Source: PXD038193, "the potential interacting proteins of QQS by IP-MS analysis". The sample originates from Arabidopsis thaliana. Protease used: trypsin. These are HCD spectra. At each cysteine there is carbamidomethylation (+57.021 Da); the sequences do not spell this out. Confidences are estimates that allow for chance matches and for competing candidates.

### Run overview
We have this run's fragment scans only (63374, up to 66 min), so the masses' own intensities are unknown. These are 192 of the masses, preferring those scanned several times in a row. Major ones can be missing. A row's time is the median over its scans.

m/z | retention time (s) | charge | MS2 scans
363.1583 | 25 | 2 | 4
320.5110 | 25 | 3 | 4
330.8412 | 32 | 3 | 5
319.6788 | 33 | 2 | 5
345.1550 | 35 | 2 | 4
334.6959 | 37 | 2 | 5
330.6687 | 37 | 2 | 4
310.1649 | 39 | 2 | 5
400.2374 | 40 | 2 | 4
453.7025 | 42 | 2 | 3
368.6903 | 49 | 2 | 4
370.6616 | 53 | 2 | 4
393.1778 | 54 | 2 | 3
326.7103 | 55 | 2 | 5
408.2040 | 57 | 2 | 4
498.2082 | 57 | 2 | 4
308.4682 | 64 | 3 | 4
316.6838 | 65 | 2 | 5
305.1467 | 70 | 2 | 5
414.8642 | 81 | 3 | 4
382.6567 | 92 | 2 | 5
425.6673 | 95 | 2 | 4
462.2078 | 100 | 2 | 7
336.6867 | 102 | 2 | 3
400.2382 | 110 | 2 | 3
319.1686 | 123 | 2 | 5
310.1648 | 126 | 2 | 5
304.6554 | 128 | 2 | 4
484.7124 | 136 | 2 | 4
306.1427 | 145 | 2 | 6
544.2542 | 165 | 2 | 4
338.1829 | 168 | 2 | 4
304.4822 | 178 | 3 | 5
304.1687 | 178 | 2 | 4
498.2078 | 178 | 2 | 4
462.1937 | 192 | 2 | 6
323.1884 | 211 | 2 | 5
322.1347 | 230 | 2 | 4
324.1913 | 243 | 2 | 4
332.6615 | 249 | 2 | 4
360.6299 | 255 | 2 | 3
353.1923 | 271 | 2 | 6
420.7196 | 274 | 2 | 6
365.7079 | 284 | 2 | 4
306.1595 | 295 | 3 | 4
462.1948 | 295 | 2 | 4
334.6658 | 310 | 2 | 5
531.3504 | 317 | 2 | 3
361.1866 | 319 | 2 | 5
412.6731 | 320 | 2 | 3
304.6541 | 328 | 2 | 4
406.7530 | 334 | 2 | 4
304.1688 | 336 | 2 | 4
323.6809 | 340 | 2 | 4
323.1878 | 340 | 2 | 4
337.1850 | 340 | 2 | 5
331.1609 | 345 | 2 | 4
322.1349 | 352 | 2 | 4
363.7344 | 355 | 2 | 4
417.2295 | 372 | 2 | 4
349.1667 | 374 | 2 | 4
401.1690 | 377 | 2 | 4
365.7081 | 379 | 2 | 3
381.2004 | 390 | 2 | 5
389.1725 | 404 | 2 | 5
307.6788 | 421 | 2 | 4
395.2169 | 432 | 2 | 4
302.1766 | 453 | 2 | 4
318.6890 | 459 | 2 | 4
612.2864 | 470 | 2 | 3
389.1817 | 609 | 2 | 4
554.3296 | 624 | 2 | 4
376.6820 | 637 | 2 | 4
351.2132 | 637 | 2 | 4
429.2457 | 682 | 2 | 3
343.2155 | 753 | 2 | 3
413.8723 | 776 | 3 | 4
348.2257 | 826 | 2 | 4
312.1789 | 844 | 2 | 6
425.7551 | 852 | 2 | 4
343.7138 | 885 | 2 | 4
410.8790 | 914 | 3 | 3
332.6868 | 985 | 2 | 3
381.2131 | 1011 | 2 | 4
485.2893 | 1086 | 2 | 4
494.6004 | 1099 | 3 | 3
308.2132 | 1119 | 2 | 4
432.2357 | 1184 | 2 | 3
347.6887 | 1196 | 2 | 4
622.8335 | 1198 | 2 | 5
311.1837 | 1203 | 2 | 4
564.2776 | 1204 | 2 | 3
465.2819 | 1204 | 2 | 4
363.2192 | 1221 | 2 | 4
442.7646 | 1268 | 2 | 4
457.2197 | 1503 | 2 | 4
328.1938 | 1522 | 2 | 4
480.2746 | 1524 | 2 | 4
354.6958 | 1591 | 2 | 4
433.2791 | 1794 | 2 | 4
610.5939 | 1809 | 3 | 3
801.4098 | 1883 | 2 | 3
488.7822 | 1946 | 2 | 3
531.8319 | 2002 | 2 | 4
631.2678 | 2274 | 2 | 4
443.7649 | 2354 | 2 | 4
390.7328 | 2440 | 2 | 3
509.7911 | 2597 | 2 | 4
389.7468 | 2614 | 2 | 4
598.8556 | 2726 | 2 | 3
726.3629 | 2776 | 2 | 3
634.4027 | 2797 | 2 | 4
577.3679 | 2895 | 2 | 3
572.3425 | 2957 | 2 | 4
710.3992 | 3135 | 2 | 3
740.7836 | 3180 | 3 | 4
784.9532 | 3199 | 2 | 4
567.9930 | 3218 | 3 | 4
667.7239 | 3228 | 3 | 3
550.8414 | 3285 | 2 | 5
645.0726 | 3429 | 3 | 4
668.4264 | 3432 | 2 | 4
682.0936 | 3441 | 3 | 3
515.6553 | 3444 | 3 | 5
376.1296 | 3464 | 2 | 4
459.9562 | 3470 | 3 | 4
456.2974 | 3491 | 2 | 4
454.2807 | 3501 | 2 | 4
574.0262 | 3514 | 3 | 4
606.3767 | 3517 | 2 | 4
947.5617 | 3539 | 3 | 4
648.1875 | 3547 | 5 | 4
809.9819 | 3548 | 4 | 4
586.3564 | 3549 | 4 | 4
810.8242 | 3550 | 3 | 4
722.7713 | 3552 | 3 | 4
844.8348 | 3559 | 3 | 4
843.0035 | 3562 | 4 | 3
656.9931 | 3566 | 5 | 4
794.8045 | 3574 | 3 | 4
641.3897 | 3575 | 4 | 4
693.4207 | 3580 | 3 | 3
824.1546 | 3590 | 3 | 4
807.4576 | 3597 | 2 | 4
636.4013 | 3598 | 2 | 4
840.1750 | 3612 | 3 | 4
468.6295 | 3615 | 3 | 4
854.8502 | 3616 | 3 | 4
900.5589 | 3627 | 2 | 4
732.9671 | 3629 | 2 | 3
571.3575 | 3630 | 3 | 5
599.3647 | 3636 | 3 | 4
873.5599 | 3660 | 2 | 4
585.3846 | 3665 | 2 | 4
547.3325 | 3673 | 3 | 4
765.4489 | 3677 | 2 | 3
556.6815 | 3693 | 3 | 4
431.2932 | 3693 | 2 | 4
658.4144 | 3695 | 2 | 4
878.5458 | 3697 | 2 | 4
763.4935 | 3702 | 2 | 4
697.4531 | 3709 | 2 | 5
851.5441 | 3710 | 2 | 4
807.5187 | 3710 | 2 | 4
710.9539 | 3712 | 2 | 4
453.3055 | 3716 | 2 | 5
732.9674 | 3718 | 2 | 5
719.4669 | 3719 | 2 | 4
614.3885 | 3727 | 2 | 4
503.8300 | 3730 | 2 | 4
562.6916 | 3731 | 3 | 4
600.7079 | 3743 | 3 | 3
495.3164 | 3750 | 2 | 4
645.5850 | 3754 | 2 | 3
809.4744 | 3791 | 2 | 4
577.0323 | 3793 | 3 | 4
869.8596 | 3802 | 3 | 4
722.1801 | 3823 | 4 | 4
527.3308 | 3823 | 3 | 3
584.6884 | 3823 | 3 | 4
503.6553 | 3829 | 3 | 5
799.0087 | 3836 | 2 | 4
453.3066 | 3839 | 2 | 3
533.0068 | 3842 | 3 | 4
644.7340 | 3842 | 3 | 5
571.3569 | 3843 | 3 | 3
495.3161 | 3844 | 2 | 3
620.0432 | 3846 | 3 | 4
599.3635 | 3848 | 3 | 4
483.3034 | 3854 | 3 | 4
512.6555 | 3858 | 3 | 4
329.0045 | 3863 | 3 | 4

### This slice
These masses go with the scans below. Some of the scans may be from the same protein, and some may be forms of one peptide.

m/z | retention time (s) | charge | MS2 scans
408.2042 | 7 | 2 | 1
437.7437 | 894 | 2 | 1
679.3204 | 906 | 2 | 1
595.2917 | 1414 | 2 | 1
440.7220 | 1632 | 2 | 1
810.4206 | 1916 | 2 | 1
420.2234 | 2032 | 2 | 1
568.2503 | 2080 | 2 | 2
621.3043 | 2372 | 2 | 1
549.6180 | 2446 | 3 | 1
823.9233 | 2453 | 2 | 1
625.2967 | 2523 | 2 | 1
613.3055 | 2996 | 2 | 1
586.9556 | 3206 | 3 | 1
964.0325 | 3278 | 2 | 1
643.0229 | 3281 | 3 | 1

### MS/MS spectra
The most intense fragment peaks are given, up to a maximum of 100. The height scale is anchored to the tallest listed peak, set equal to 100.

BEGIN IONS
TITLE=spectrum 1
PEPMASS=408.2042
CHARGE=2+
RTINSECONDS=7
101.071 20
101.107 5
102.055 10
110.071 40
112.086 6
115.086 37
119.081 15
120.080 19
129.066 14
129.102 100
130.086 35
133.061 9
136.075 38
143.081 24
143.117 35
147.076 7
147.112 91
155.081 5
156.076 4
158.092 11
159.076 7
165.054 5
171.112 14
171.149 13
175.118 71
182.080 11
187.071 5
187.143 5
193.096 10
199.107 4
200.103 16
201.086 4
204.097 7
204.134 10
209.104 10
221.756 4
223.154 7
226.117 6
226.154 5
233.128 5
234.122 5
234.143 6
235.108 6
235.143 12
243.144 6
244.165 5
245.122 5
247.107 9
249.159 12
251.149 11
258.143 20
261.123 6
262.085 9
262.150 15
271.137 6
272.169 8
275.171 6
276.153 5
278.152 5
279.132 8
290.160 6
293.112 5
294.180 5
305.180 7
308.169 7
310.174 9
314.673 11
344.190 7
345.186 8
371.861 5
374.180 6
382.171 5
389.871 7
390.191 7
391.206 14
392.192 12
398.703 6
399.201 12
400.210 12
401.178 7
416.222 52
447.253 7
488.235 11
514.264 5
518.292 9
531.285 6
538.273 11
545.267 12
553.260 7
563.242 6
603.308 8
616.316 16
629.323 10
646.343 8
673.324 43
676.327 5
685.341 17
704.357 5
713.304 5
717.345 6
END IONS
Peak labels: 175.118 = y1 +R, 262.150 = y2 +S, 416.222 = y4 +PG, 545.267 = y5 +E, 673.324 = y7 +GA, 143.081 = b2 +AA, 200.103 = b3 +G, 271.137 = b4 +A, 158.092 = y1-NH3, 245.122 = y2-NH3, 382.171 = b5-H2O, 115.086 = a2, 243.144 = a4, 399.201 = parent-H2O²⁺, 102.055 = imm(E), 112.086 = imm(R-NH3)
Possible identities:
#1 AAGAEPGSR | almost certain, 99%

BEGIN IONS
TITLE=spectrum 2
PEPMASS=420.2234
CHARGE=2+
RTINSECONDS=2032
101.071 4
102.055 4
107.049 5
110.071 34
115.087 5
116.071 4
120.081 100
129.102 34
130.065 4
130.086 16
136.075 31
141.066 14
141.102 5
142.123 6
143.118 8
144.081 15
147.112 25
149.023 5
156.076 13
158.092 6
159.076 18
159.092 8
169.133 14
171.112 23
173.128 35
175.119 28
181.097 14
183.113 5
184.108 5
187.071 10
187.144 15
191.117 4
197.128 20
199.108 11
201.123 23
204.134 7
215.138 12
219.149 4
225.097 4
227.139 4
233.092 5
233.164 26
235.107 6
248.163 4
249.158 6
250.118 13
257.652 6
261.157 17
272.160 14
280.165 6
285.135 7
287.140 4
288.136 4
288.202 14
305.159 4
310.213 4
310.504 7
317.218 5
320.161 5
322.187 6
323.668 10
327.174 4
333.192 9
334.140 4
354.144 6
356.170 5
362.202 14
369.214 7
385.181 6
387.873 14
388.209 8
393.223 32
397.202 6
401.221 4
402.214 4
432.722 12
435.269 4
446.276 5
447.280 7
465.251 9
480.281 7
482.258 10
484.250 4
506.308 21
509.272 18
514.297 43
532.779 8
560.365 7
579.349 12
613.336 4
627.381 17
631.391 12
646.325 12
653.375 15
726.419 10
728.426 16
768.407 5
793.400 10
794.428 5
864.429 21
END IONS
Peak labels: 175.119 = y1 +R, 322.187 = y2 +F, 393.223 = y3 +A, 506.308 = y4 +I, 653.375 = y5 +F, 768.407 = y6 +D, 187.071 = b2 +AD, 334.140 = b3 +F, 158.092 = y1-NH3, 305.159 = y2-NH3, 159.076 = a2, 120.081 = imm(F)
Possible identities:
#1 ADFIAFR | highly likely, 95%

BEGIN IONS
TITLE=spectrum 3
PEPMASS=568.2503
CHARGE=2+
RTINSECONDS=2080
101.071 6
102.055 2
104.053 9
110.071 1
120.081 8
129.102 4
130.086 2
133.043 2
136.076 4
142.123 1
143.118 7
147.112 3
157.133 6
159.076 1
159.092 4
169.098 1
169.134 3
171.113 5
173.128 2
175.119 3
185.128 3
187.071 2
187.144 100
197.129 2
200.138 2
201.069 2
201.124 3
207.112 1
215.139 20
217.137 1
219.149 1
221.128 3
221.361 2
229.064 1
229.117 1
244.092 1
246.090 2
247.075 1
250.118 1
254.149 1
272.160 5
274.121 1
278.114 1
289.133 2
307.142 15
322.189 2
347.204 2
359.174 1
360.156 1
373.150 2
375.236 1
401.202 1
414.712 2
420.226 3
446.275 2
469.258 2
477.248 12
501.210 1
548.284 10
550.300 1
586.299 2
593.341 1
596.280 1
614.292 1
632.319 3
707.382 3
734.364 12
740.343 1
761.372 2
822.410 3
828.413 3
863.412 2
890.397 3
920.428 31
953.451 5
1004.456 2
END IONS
Peak labels: 175.119 = y1 +R, 322.189 = y2 +F, 469.258 = y3 +F, 632.319 = y4 +Y, 761.372 = y5 +E, 890.397 = y6 +E, 1004.456 = y7 +N, 246.090 = b2 +MN, 229.064 = b2-NH3, 102.055 = imm(E), 104.053 = imm(M), 120.081 = imm(F), 136.076 = imm(Y)
Possible identities:
#1 MNEEYFFR | highly likely, 90%
Likely also present: TLGEWAGLCK (2+, m/z 567.79): 147.112 = y1, 215.139 = b2, 272.160 = b3, 307.142 = y2, 401.202 = b4, 420.226 = y3, 477.248 = y4, 548.284 = y5, 734.364 = y6, 863.412 = y7, 920.428 = y8

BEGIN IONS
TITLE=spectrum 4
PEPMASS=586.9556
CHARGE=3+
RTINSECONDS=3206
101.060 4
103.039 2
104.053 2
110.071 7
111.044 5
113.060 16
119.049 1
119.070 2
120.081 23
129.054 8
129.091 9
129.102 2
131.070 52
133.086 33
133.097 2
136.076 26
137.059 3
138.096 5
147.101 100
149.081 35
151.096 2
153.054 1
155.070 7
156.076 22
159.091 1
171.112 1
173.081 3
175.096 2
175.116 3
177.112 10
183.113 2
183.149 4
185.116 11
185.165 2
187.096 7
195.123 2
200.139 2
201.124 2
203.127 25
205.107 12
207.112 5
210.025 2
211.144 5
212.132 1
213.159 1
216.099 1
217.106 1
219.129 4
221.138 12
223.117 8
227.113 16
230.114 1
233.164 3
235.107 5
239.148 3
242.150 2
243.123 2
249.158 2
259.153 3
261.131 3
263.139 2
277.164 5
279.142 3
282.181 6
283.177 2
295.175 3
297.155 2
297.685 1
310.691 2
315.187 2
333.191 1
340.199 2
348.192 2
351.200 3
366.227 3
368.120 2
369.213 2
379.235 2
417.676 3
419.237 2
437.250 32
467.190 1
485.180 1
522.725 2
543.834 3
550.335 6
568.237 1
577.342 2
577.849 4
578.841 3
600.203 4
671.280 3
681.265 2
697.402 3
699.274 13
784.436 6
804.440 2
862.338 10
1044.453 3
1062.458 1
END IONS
Peak labels: 156.076 = y1 +H, 227.113 = y2 +A, 340.199 = y3 +L, 437.250 = y4 +P, 219.129 = y4²⁺, 550.335 = y5 +L, 697.402 = y6 +F, 784.436 = y7 +S, 485.180 = b4, 600.203 = b5 +D, 699.274 = b6 +V, 862.338 = b7 +Y, 1062.458 = b9 +LS, 419.237 = y4-H2O, 681.265 = b6-H2O, 1044.453 = b9-H2O, 522.725 = b9-H2O²⁺, 671.280 = a6, 282.181 = internal PLA, 348.192 = internal LSF, 368.120 = internal HDD, 467.190 = internal HDDV, 104.053 = imm(M), 110.071 = imm(H), 120.081 = imm(F), 136.076 = imm(Y)
Possible identities:
#1 MTHDDVYLSFLPLAH | almost certain, 99%

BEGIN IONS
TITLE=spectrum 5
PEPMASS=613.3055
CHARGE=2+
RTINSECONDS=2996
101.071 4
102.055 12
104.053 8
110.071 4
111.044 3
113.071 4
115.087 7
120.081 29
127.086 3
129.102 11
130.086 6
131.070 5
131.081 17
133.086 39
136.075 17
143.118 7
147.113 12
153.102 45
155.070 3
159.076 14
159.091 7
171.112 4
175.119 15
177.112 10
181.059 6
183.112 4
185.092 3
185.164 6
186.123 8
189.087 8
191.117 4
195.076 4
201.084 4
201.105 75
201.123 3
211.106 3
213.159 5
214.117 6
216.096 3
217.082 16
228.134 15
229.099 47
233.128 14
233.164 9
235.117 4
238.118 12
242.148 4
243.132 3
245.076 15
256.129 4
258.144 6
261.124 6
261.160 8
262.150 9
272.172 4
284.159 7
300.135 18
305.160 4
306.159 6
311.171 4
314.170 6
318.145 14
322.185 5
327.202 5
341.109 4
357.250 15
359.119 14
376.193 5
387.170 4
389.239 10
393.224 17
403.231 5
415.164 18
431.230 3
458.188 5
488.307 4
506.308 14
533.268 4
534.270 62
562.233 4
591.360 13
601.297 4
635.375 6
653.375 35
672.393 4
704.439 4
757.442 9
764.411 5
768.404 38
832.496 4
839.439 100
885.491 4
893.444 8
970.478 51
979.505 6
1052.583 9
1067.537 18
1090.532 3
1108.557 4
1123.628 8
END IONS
Against scan 2, this peptide measures about 386.16 Da heavier. Shared peaks include scan 2's y1, y2, y3, y4, y5 and y6.
Peak labels: 175.119 = y1 +R, 322.185 = y2 +F, 393.224 = y3 +A, 506.308 = y4 +I, 653.375 = y5 +F, 768.404 = y6 +D, 839.439 = y7 +A, 970.478 = y8 +M, 1067.537 = y9 +P, 534.270 = y9²⁺, 159.076 = b2 +AS, 256.129 = b3 +P, 387.170 = b4 +M, 305.160 = y2-NH3, 376.193 = y3-NH3, 238.118 = b3-H2O, 131.081 = a2, 228.134 = a3, 300.135 = internal PMA, 415.164 = internal PMAD, 562.233 = internal PMADF, 104.053 = imm(M), 120.081 = imm(F)
Possible identities:
#1 ASPMADFIAFR | almost certain, 99%
Likely also present: TSIPYGLEGGTEFVLEK (3+, m/z 613.99): 147.113 = y1, 189.087 = b2, 389.239 = y3, 488.307 = y4, 635.375 = y5, 979.505 = y9, 1108.557 = y10

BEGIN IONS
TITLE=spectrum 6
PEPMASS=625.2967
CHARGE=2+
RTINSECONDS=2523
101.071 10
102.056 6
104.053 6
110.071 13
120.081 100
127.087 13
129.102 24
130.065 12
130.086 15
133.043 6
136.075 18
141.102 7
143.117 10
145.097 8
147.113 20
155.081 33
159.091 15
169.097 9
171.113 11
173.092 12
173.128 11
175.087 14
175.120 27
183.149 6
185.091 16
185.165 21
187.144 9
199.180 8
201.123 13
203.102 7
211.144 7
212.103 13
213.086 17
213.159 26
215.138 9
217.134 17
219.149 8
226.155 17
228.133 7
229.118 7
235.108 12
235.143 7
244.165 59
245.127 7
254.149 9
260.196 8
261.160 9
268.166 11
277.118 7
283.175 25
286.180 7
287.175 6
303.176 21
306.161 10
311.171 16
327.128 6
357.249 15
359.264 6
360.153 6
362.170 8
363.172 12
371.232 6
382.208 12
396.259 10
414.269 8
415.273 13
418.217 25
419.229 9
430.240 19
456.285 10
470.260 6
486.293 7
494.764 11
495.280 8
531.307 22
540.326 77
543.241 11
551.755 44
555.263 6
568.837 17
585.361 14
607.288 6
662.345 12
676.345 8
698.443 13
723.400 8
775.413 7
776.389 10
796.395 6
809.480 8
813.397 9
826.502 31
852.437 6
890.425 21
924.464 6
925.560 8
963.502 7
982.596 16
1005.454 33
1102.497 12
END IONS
Peak labels: 175.120 = y1 +R, 418.217 = y3 +GW, 531.307 = y4 +L, 662.345 = y5 +M, 776.389 = y6 +N, 890.425 = y7 +N, 1005.454 = y8 +D, 1102.497 = y9 +P, 551.755 = y9²⁺, 245.127 = b2 +FP, 360.153 = b3 +D, 543.241 = y9-NH3²⁺, 217.134 = a2, 327.128 = internal PDN, 104.053 = imm(M), 120.081 = imm(F), 159.091 = imm(W)
Possible identities:
#1 FPDNNMLGWR | highly likely, 90%
Likely also present: IGPGVQIVELPK (2+, m/z 625.38): 147.113 = y1, 171.113 = b2, 244.165 = y2, 268.166 = b3, 357.249 = y3, 486.293 = y4, 585.361 = y5, 698.443 = y6, 826.502 = y7

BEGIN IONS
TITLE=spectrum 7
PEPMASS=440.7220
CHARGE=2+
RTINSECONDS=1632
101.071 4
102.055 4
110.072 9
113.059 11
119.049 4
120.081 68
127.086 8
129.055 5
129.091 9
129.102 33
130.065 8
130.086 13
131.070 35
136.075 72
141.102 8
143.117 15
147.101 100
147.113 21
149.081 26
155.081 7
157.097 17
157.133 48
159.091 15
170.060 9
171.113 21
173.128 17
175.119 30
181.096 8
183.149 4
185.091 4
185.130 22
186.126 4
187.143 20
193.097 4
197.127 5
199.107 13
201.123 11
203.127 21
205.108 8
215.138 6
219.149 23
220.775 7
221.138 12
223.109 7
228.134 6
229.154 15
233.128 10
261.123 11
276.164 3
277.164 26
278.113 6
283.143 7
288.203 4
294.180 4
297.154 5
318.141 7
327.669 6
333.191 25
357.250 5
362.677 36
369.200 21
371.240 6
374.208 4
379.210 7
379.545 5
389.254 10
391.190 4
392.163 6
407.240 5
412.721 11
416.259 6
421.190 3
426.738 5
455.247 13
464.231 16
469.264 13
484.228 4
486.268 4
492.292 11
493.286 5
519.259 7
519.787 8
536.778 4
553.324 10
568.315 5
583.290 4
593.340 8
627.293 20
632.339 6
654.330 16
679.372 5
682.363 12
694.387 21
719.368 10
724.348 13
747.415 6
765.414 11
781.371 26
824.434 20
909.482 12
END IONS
Peak labels: 147.113 = y1 +K, 333.191 = y2 +W, 464.231 = y3 +M, 627.293 = y4 +Y, 724.348 = y5 +P, 362.677 = y5²⁺, 781.371 = y6 +G, 391.190 = y6²⁺, 157.097 = b2 +VG, 130.086 = y1-NH3, 129.102 = a2, 392.163 = internal PYM, 136.075 = imm(Y), 159.091 = imm(W)
Possible identities:
#1 VGPYMWK | almost certain, 99%

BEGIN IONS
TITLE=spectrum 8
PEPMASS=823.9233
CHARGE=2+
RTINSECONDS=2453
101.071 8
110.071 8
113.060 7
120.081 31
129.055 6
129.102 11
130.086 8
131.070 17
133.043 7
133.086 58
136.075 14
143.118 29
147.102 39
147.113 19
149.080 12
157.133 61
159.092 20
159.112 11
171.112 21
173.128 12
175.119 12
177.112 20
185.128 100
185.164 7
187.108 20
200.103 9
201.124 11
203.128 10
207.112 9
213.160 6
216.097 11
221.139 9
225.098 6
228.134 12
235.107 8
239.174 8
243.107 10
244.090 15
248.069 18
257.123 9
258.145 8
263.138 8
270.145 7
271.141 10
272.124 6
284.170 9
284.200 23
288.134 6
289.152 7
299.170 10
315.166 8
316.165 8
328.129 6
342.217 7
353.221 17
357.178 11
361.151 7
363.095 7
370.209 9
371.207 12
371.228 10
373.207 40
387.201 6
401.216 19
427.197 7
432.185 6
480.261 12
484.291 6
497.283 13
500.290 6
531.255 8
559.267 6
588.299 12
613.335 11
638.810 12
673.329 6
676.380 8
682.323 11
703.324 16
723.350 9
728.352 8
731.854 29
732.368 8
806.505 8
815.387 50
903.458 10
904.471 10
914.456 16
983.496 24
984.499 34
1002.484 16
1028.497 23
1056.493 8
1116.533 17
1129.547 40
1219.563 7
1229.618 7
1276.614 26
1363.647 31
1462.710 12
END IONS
Peak labels: 147.113 = y1 +K, 284.170 = y2 +H, 371.207 = y3 +S, 484.291 = y4 +L, 613.335 = y5 +E, 728.352 = y6 +D, 815.387 = y7 +S, 914.456 = y8 +V, 1028.497 = y9 +N, 1129.547 = y10 +T, 1276.614 = y11 +F, 638.810 = y11²⁺, 682.323 = y12²⁺ +S, 1462.710 = y13 +V, 731.854 = y13²⁺, 185.128 = b2 +AI, 284.200 = b3 +V, 371.228 = b4 +S, 1363.647 = b13, 129.102 = y1-H2O, 130.086 = y1-NH3, 673.329 = y12-H2O²⁺, 723.350 = y13-NH3²⁺, 353.221 = b4-H2O, 500.290 = b5-H2O, 157.133 = a2, 315.166 = internal TNV, 110.071 = imm(H), 120.081 = imm(F)
Possible identities:
#1 AIVSFTNVSDELSHK | almost certain, 99%
Likely also present: AVSCLNWLDSQPEK (2+, m/z 823.89): 171.112 = b2, 258.145 = b3, 373.207 = y3, 531.255 = b5, 588.299 = y5, 703.324 = y6, 1002.484 = y8, 1116.533 = y9, 1229.618 = y10

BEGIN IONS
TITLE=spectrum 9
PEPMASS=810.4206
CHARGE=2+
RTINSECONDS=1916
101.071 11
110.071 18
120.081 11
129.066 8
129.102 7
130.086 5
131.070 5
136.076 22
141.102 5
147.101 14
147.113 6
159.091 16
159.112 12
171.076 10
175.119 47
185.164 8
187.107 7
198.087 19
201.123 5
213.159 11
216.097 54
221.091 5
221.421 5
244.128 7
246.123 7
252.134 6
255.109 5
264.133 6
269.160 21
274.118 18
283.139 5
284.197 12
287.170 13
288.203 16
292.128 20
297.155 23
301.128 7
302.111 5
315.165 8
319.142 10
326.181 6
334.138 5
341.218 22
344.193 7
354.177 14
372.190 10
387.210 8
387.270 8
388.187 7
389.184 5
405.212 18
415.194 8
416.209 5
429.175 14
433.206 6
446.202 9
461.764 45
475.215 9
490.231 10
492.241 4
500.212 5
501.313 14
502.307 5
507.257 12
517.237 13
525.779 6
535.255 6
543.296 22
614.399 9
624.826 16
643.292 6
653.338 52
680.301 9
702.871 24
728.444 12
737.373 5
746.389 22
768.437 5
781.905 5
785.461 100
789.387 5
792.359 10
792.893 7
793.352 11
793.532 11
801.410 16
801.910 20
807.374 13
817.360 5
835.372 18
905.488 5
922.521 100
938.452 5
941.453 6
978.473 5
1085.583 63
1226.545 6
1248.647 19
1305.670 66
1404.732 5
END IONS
Peak labels: 175.119 = y1 +R, 288.203 = y2 +L, 387.270 = y3 +V, 501.313 = y4 +N, 614.399 = y5 +L, 728.444 = y6 +N, 785.461 = y7 +G, 922.521 = y8 +H, 461.764 = y8²⁺, 1085.583 = y9 +Y, 543.296 = y9²⁺, 1248.647 = y10 +Y, 624.826 = y10²⁺, 1305.670 = y11 +G, 653.338 = y11²⁺, 1404.732 = y12 +V, 702.871 = y12²⁺, 746.389 = y13²⁺ +S, 781.905 = y14²⁺ +A, 129.066 = b2 +GA, 216.097 = b3 +S, 315.165 = b4 +V, 372.190 = b5 +G, 535.255 = b6 +Y, 835.372 = b8 +YH, 768.437 = y7-NH3, 905.488 = y8-NH3, 198.087 = b3-H2O, 297.155 = b4-H2O, 354.177 = b5-H2O, 517.237 = b6-H2O, 680.301 = b7-H2O, 817.360 = b8-H2O, 101.071 = a2, 287.170 = a4, 344.193 = a5, 507.257 = a6, 807.374 = a8, 801.410 = parent-H2O²⁺, 801.910 = parent-NH3²⁺, 159.112 = internal SV-CO, 185.164 = internal VL-CO, 187.107 = internal SV, 213.159 = internal VL, 221.091 = internal GY, 244.128 = internal SVG, 301.128 = internal YH, 110.071 = imm(H), 136.076 = imm(Y)
Possible identities:
#1 GASVGYYHGNLNVLR | almost certain, 99%

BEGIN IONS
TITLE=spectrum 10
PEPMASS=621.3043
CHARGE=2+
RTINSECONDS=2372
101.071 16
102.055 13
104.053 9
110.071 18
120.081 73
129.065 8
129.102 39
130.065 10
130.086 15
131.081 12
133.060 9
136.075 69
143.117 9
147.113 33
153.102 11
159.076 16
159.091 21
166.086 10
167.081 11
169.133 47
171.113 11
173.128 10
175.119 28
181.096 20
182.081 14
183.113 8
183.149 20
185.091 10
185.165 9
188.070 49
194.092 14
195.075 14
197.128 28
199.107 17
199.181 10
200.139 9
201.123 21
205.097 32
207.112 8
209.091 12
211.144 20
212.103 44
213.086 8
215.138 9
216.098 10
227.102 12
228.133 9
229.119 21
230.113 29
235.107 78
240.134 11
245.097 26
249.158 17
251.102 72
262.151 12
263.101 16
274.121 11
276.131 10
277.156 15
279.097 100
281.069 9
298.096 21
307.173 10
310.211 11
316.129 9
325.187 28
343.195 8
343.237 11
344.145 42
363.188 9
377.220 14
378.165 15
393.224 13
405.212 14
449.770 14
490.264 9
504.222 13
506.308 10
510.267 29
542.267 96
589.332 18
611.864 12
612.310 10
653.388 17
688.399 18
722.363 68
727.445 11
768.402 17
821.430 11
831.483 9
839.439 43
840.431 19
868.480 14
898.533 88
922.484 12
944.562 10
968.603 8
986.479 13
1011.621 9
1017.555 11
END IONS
Against scan 5, the neutral mass is about 16.00 Da heavier. Recurring here: that scan's b2, y1, y3, y4, y6 and y7. Shifted by that mass, divided by the ion's charge: that scan's y8 to 986.479, y9²⁺ to 542.267.
Peak labels: 175.119 = y1 +R, 393.224 = y3 +AF, 506.308 = y4 +I, 768.402 = y6 +DF, 839.439 = y7 +A, 986.479 = y8 +M[Oxidation], 542.267 = y9²⁺ +P, 159.076 = b2 +AS, 821.430 = y7-H2O, 510.267 = y9-CH4SO²⁺, 131.081 = a2, 228.133 = a3, 104.053 = imm(M), 120.081 = imm(F)
Possible identities:
#1 ASPM[Oxidation]ADFIAFR | almost certain, 99%

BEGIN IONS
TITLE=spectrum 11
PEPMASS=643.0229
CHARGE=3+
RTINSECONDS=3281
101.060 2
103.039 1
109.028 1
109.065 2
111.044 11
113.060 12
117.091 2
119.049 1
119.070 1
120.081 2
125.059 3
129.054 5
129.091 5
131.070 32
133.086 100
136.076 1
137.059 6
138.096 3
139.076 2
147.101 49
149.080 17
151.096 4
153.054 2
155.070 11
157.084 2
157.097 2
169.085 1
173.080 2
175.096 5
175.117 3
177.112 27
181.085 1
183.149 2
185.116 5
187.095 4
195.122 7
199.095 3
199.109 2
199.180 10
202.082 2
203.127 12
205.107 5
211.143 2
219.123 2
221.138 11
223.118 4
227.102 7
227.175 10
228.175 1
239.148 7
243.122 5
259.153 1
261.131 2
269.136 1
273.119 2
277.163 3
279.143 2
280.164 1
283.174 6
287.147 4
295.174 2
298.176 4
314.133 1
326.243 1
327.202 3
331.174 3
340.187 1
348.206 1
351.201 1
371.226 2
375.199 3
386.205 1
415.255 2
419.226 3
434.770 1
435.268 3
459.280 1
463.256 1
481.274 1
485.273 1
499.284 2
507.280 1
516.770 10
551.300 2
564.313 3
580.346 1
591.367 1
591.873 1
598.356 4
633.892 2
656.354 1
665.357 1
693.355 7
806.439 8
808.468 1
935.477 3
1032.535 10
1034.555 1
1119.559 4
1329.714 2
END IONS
Peak labels: 175.117 = y1 +R, 435.268 = y3 +FL, 564.313 = y4 +E, 693.355 = y5 +E, 806.439 = y6 +I, 935.477 = y7 +E, 1032.535 = y8 +P, 516.770 = y8²⁺, 1119.559 = y9 +S, 1329.714 = y11 +PL, 665.357 = y11²⁺, 227.175 = b2 +LL, 326.243 = b3 +V, 598.356 = b7, 656.354 = y11-H2O²⁺, 580.346 = b7-H2O, 199.180 = a2, 120.081 = imm(F)
Possible identities:
#1 LLVSGGAPLSPEIEEFLR | almost certain, 99%

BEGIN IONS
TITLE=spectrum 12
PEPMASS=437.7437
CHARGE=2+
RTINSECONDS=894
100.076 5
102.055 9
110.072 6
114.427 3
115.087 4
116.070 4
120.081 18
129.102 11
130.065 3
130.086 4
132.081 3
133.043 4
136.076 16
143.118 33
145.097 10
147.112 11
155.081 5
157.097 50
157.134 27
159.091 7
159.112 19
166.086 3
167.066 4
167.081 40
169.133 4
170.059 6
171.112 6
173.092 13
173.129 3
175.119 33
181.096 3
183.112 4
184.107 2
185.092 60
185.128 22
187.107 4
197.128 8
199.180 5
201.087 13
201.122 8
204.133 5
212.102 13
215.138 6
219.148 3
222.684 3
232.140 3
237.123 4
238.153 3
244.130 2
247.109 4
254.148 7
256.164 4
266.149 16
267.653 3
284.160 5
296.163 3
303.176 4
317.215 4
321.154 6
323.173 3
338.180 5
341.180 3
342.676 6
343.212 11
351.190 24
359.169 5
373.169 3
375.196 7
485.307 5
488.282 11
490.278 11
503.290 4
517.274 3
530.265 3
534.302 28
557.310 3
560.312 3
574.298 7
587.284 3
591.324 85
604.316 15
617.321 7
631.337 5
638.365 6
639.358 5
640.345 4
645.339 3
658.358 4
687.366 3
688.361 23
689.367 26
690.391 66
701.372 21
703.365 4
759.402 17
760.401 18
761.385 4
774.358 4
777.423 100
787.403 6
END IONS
Peak labels: 175.119 = y1 +R, 338.180 = y2 +Y, 534.302 = y4 +PV, 267.653 = y4²⁺, 591.324 = y5 +G, 296.163 = y5²⁺, 690.391 = y6 +V, 777.423 = y7 +S, 185.092 = b2 +PS, 284.160 = b3 +V, 341.180 = b4 +G, 321.154 = y2-NH3, 517.274 = y4-NH3, 574.298 = y5-NH3, 760.401 = y7-NH3, 167.081 = b2-H2O, 266.149 = b3-H2O, 323.173 = b4-H2O, 157.097 = a2, 256.164 = a3, 155.081 = internal GP, 159.112 = internal SV-CO, 169.133 = internal PV-CO, 187.107 = internal SV, 197.128 = internal PV, 244.130 = internal SVG, 254.148 = internal VGP, 136.076 = imm(Y)
Possible identities:
#1 PSVGPVYR | almost certain, 99%

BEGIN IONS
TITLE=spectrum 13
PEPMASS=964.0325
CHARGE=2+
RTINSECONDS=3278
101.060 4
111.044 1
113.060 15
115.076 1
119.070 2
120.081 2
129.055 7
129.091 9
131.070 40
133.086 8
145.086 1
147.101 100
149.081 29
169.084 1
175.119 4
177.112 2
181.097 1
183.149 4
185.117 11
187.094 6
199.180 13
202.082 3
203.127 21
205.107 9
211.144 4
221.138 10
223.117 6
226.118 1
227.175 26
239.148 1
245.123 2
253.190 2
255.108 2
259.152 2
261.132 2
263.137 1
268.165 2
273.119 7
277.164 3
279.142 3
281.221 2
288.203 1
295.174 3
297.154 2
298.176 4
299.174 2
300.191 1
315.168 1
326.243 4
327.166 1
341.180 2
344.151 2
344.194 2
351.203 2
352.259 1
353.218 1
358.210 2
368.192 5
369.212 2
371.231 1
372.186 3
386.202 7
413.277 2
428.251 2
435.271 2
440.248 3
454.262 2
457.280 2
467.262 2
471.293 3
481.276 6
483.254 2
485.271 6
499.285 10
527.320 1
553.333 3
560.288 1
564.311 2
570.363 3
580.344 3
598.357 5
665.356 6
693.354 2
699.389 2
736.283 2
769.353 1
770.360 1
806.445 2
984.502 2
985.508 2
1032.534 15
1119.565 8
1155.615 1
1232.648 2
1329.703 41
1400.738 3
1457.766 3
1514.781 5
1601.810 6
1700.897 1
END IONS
Same neutral mass as scan 11, at another charge and at about the same time. The peaks in common include scan 11's y3, y4, y5, y6, y8, y9, y11 and y11²⁺.
Peak labels: 175.119 = y1 +R, 288.203 = y2 +L, 435.271 = y3 +F, 564.311 = y4 +E, 693.354 = y5 +E, 806.445 = y6 +I, 1032.534 = y8 +PE, 1119.565 = y9 +S, 560.288 = y9²⁺, 1232.648 = y10 +L, 1329.703 = y11 +P, 665.356 = y11²⁺, 1400.738 = y12 +A, 1457.766 = y13 +G, 1514.781 = y14 +G, 1601.810 = y15 +S, 1700.897 = y16 +V, 227.175 = b2 +LL, 326.243 = b3 +V, 413.277 = b4 +S, 527.320 = b6 +GG, 598.357 = b7 +A, 580.344 = b7-H2O, 199.180 = a2, 570.363 = a7, 202.082 = internal SGG, 226.118 = internal GAP, 273.119 = internal SGGA, 298.176 = internal PLS, 300.191 = internal LVS, 369.212 = internal APLS, 120.081 = imm(F)
Possible identities:
#1 LLVSGGAPLSPEIEEFLR | almost certain, 99%

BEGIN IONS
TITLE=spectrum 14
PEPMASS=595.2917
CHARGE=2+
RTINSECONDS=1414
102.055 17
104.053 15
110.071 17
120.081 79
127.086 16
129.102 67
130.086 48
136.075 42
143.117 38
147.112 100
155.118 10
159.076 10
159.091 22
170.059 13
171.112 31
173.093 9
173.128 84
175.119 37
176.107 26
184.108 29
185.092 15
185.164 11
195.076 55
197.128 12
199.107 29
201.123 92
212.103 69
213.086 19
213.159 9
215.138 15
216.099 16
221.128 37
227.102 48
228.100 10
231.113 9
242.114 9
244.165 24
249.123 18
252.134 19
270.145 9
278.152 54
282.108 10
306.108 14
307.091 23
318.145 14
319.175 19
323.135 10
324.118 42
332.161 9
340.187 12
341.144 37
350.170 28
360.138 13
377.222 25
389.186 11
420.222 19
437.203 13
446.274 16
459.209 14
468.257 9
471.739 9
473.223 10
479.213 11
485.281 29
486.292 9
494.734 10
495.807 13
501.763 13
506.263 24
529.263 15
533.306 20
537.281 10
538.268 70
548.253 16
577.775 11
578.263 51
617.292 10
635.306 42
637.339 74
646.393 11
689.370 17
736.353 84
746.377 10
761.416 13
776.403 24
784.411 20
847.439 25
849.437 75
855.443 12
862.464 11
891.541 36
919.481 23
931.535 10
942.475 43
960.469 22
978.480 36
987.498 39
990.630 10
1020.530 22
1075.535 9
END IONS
Peak labels: 147.112 = y1 +K, 278.152 = y2 +M, 377.222 = y3 +V, 506.263 = y4 +E, 635.306 = y5 +E, 736.353 = y6 +T, 849.437 = y7 +L, 978.480 = y8 +E, 1075.535 = y9 +P, 538.268 = y9²⁺, 212.103 = b2 +NP, 341.144 = b3 +E, 129.102 = y1-H2O, 130.086 = y1-NH3, 617.292 = y5-H2O, 960.469 = y8-H2O, 529.263 = y9-H2O²⁺, 195.076 = b2-NH3, 323.135 = b3-H2O, 324.118 = b3-NH3, 437.203 = b4-NH3, 184.108 = a2, 340.187 = internal PEL, 360.138 = internal TEE, 459.209 = internal TEEV, 473.223 = internal ELTE, 102.055 = imm(E), 104.053 = imm(M)
Possible identities:
#1 NPELTEEVMK | almost certain, 99%

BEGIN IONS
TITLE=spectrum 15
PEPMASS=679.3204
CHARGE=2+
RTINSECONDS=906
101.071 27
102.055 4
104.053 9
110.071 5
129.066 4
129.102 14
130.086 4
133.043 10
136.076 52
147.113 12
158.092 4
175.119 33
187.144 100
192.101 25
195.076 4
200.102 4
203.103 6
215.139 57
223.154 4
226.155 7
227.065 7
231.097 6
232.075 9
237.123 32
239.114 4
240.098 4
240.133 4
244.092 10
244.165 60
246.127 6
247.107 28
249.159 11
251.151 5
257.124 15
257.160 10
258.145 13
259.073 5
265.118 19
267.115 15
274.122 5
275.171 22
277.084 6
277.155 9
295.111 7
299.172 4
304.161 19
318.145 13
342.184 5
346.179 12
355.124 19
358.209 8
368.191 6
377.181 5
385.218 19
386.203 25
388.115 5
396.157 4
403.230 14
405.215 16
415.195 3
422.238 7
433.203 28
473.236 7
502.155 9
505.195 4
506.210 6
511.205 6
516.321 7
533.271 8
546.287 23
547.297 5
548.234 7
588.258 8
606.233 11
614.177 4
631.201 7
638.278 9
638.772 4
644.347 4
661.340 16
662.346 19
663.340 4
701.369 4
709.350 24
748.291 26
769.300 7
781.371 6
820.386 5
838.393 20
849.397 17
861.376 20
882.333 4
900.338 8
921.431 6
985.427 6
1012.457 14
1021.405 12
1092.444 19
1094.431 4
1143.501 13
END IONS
Peak labels: 147.113 = y1 +K, 244.165 = y2 +P, 849.397 = y9, 1012.457 = y10 +Y, 1143.501 = y11 +M, 215.139 = b2 +TI, 346.179 = b3 +M, 129.102 = y1-H2O, 130.086 = y1-NH3, 226.155 = y2-H2O, 187.144 = a2, 396.157 = internal MYT, 104.053 = imm(M), 136.076 = imm(Y)
Possible identities:
#1 TIMYTSGTSGDPK | more likely than not, 75%

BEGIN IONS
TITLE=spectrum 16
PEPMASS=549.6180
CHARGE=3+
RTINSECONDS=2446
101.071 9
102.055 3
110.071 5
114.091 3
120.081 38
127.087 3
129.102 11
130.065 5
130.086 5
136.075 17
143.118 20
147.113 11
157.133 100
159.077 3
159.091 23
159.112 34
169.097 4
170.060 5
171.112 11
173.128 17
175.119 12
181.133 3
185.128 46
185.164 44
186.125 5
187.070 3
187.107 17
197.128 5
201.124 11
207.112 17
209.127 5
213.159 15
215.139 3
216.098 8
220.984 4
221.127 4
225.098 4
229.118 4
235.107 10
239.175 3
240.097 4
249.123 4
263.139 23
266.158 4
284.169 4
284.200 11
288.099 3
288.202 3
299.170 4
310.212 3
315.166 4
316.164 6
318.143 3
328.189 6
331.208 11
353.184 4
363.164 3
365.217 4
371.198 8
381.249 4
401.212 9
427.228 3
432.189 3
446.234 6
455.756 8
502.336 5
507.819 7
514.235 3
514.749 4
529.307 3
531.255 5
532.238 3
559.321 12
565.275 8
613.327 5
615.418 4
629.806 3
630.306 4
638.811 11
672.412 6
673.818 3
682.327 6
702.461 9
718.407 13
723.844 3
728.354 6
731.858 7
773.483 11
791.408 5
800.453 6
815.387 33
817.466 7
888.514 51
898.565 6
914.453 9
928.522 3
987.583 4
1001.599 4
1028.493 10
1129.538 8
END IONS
Same neutral mass as scan 8, in a different charge state and at about the same time. The peaks in common include scan 8's y6, y7, y8, y9, y10, y11²⁺, y12²⁺ and y13²⁺.
Peak labels: 147.113 = y1 +K, 284.169 = y2 +H, 371.198 = y3 +S, 613.327 = y5 +EL, 728.354 = y6 +D, 815.387 = y7 +S, 914.453 = y8 +V, 1028.493 = y9 +N, 514.749 = y9²⁺, 1129.538 = y10 +T, 565.275 = y10²⁺, 638.811 = y11²⁺ +F, 682.327 = y12²⁺ +S, 731.858 = y13²⁺ +V, 185.128 = b2 +AI, 284.200 = b3 +V, 129.102 = y1-H2O, 130.086 = y1-NH3, 266.158 = y2-H2O, 629.806 = y11-H2O²⁺, 630.306 = y11-NH3²⁺, 673.818 = y12-NH3²⁺, 157.133 = a2, 315.166 = internal TNV, 363.164 = internal FTN, 102.055 = imm(E), 110.071 = imm(H), 120.081 = imm(F)
Possible identities:
#1 AIVSFTNVSDELSHK | almost certain, 99%

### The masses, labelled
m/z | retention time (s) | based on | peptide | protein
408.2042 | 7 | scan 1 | AAGAEPGSR | LACS1
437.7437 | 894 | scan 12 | PSVGPVYR | LACS1 (or a close relative)
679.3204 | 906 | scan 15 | TIMYTSGTSGDPK (uncertain) | LACS1, if the peptide is right
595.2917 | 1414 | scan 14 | NPELTEEVMK | LACS1
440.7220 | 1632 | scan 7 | VGPYMWK | LACS1
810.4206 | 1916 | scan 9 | GASVGYYHGNLNVLR | LACS1
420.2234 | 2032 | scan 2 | ADFIAFR | LACS1
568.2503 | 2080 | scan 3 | MNEEYFFR | LACS1
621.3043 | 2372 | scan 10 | ASPM[Oxidation]ADFIAFR | LACS1
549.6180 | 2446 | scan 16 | AIVSFTNVSDELSHK | LACS1
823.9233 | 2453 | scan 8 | AIVSFTNVSDELSHK | LACS1
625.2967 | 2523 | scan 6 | FPDNNMLGWR | LACS1
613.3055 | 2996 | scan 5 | ASPMADFIAFR | LACS1
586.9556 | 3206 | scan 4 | MTHDDVYLSFLPLAH | LACS1
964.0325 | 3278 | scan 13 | LLVSGGAPLSPEIEEFLR | LACS1
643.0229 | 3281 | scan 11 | LLVSGGAPLSPEIEEFLR | LACS1

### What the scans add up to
- Scans 1, 2, 3, 4, 5, 6, 7, 8, 9, 10, 11, 12, 13, 14 and 16: 12 peptides of Long chain acyl-CoA synthetase 1 (LACS1, O22898). These scans cover residues 19-26, 55-64, 71-77, 95-103, 175-189, 263-277, 282-289, 291-305, 365-375, 387-404 and 482-491 of its 660 residues. 1 of the peptides could also come from a close relative. Scan 15 may belong here too.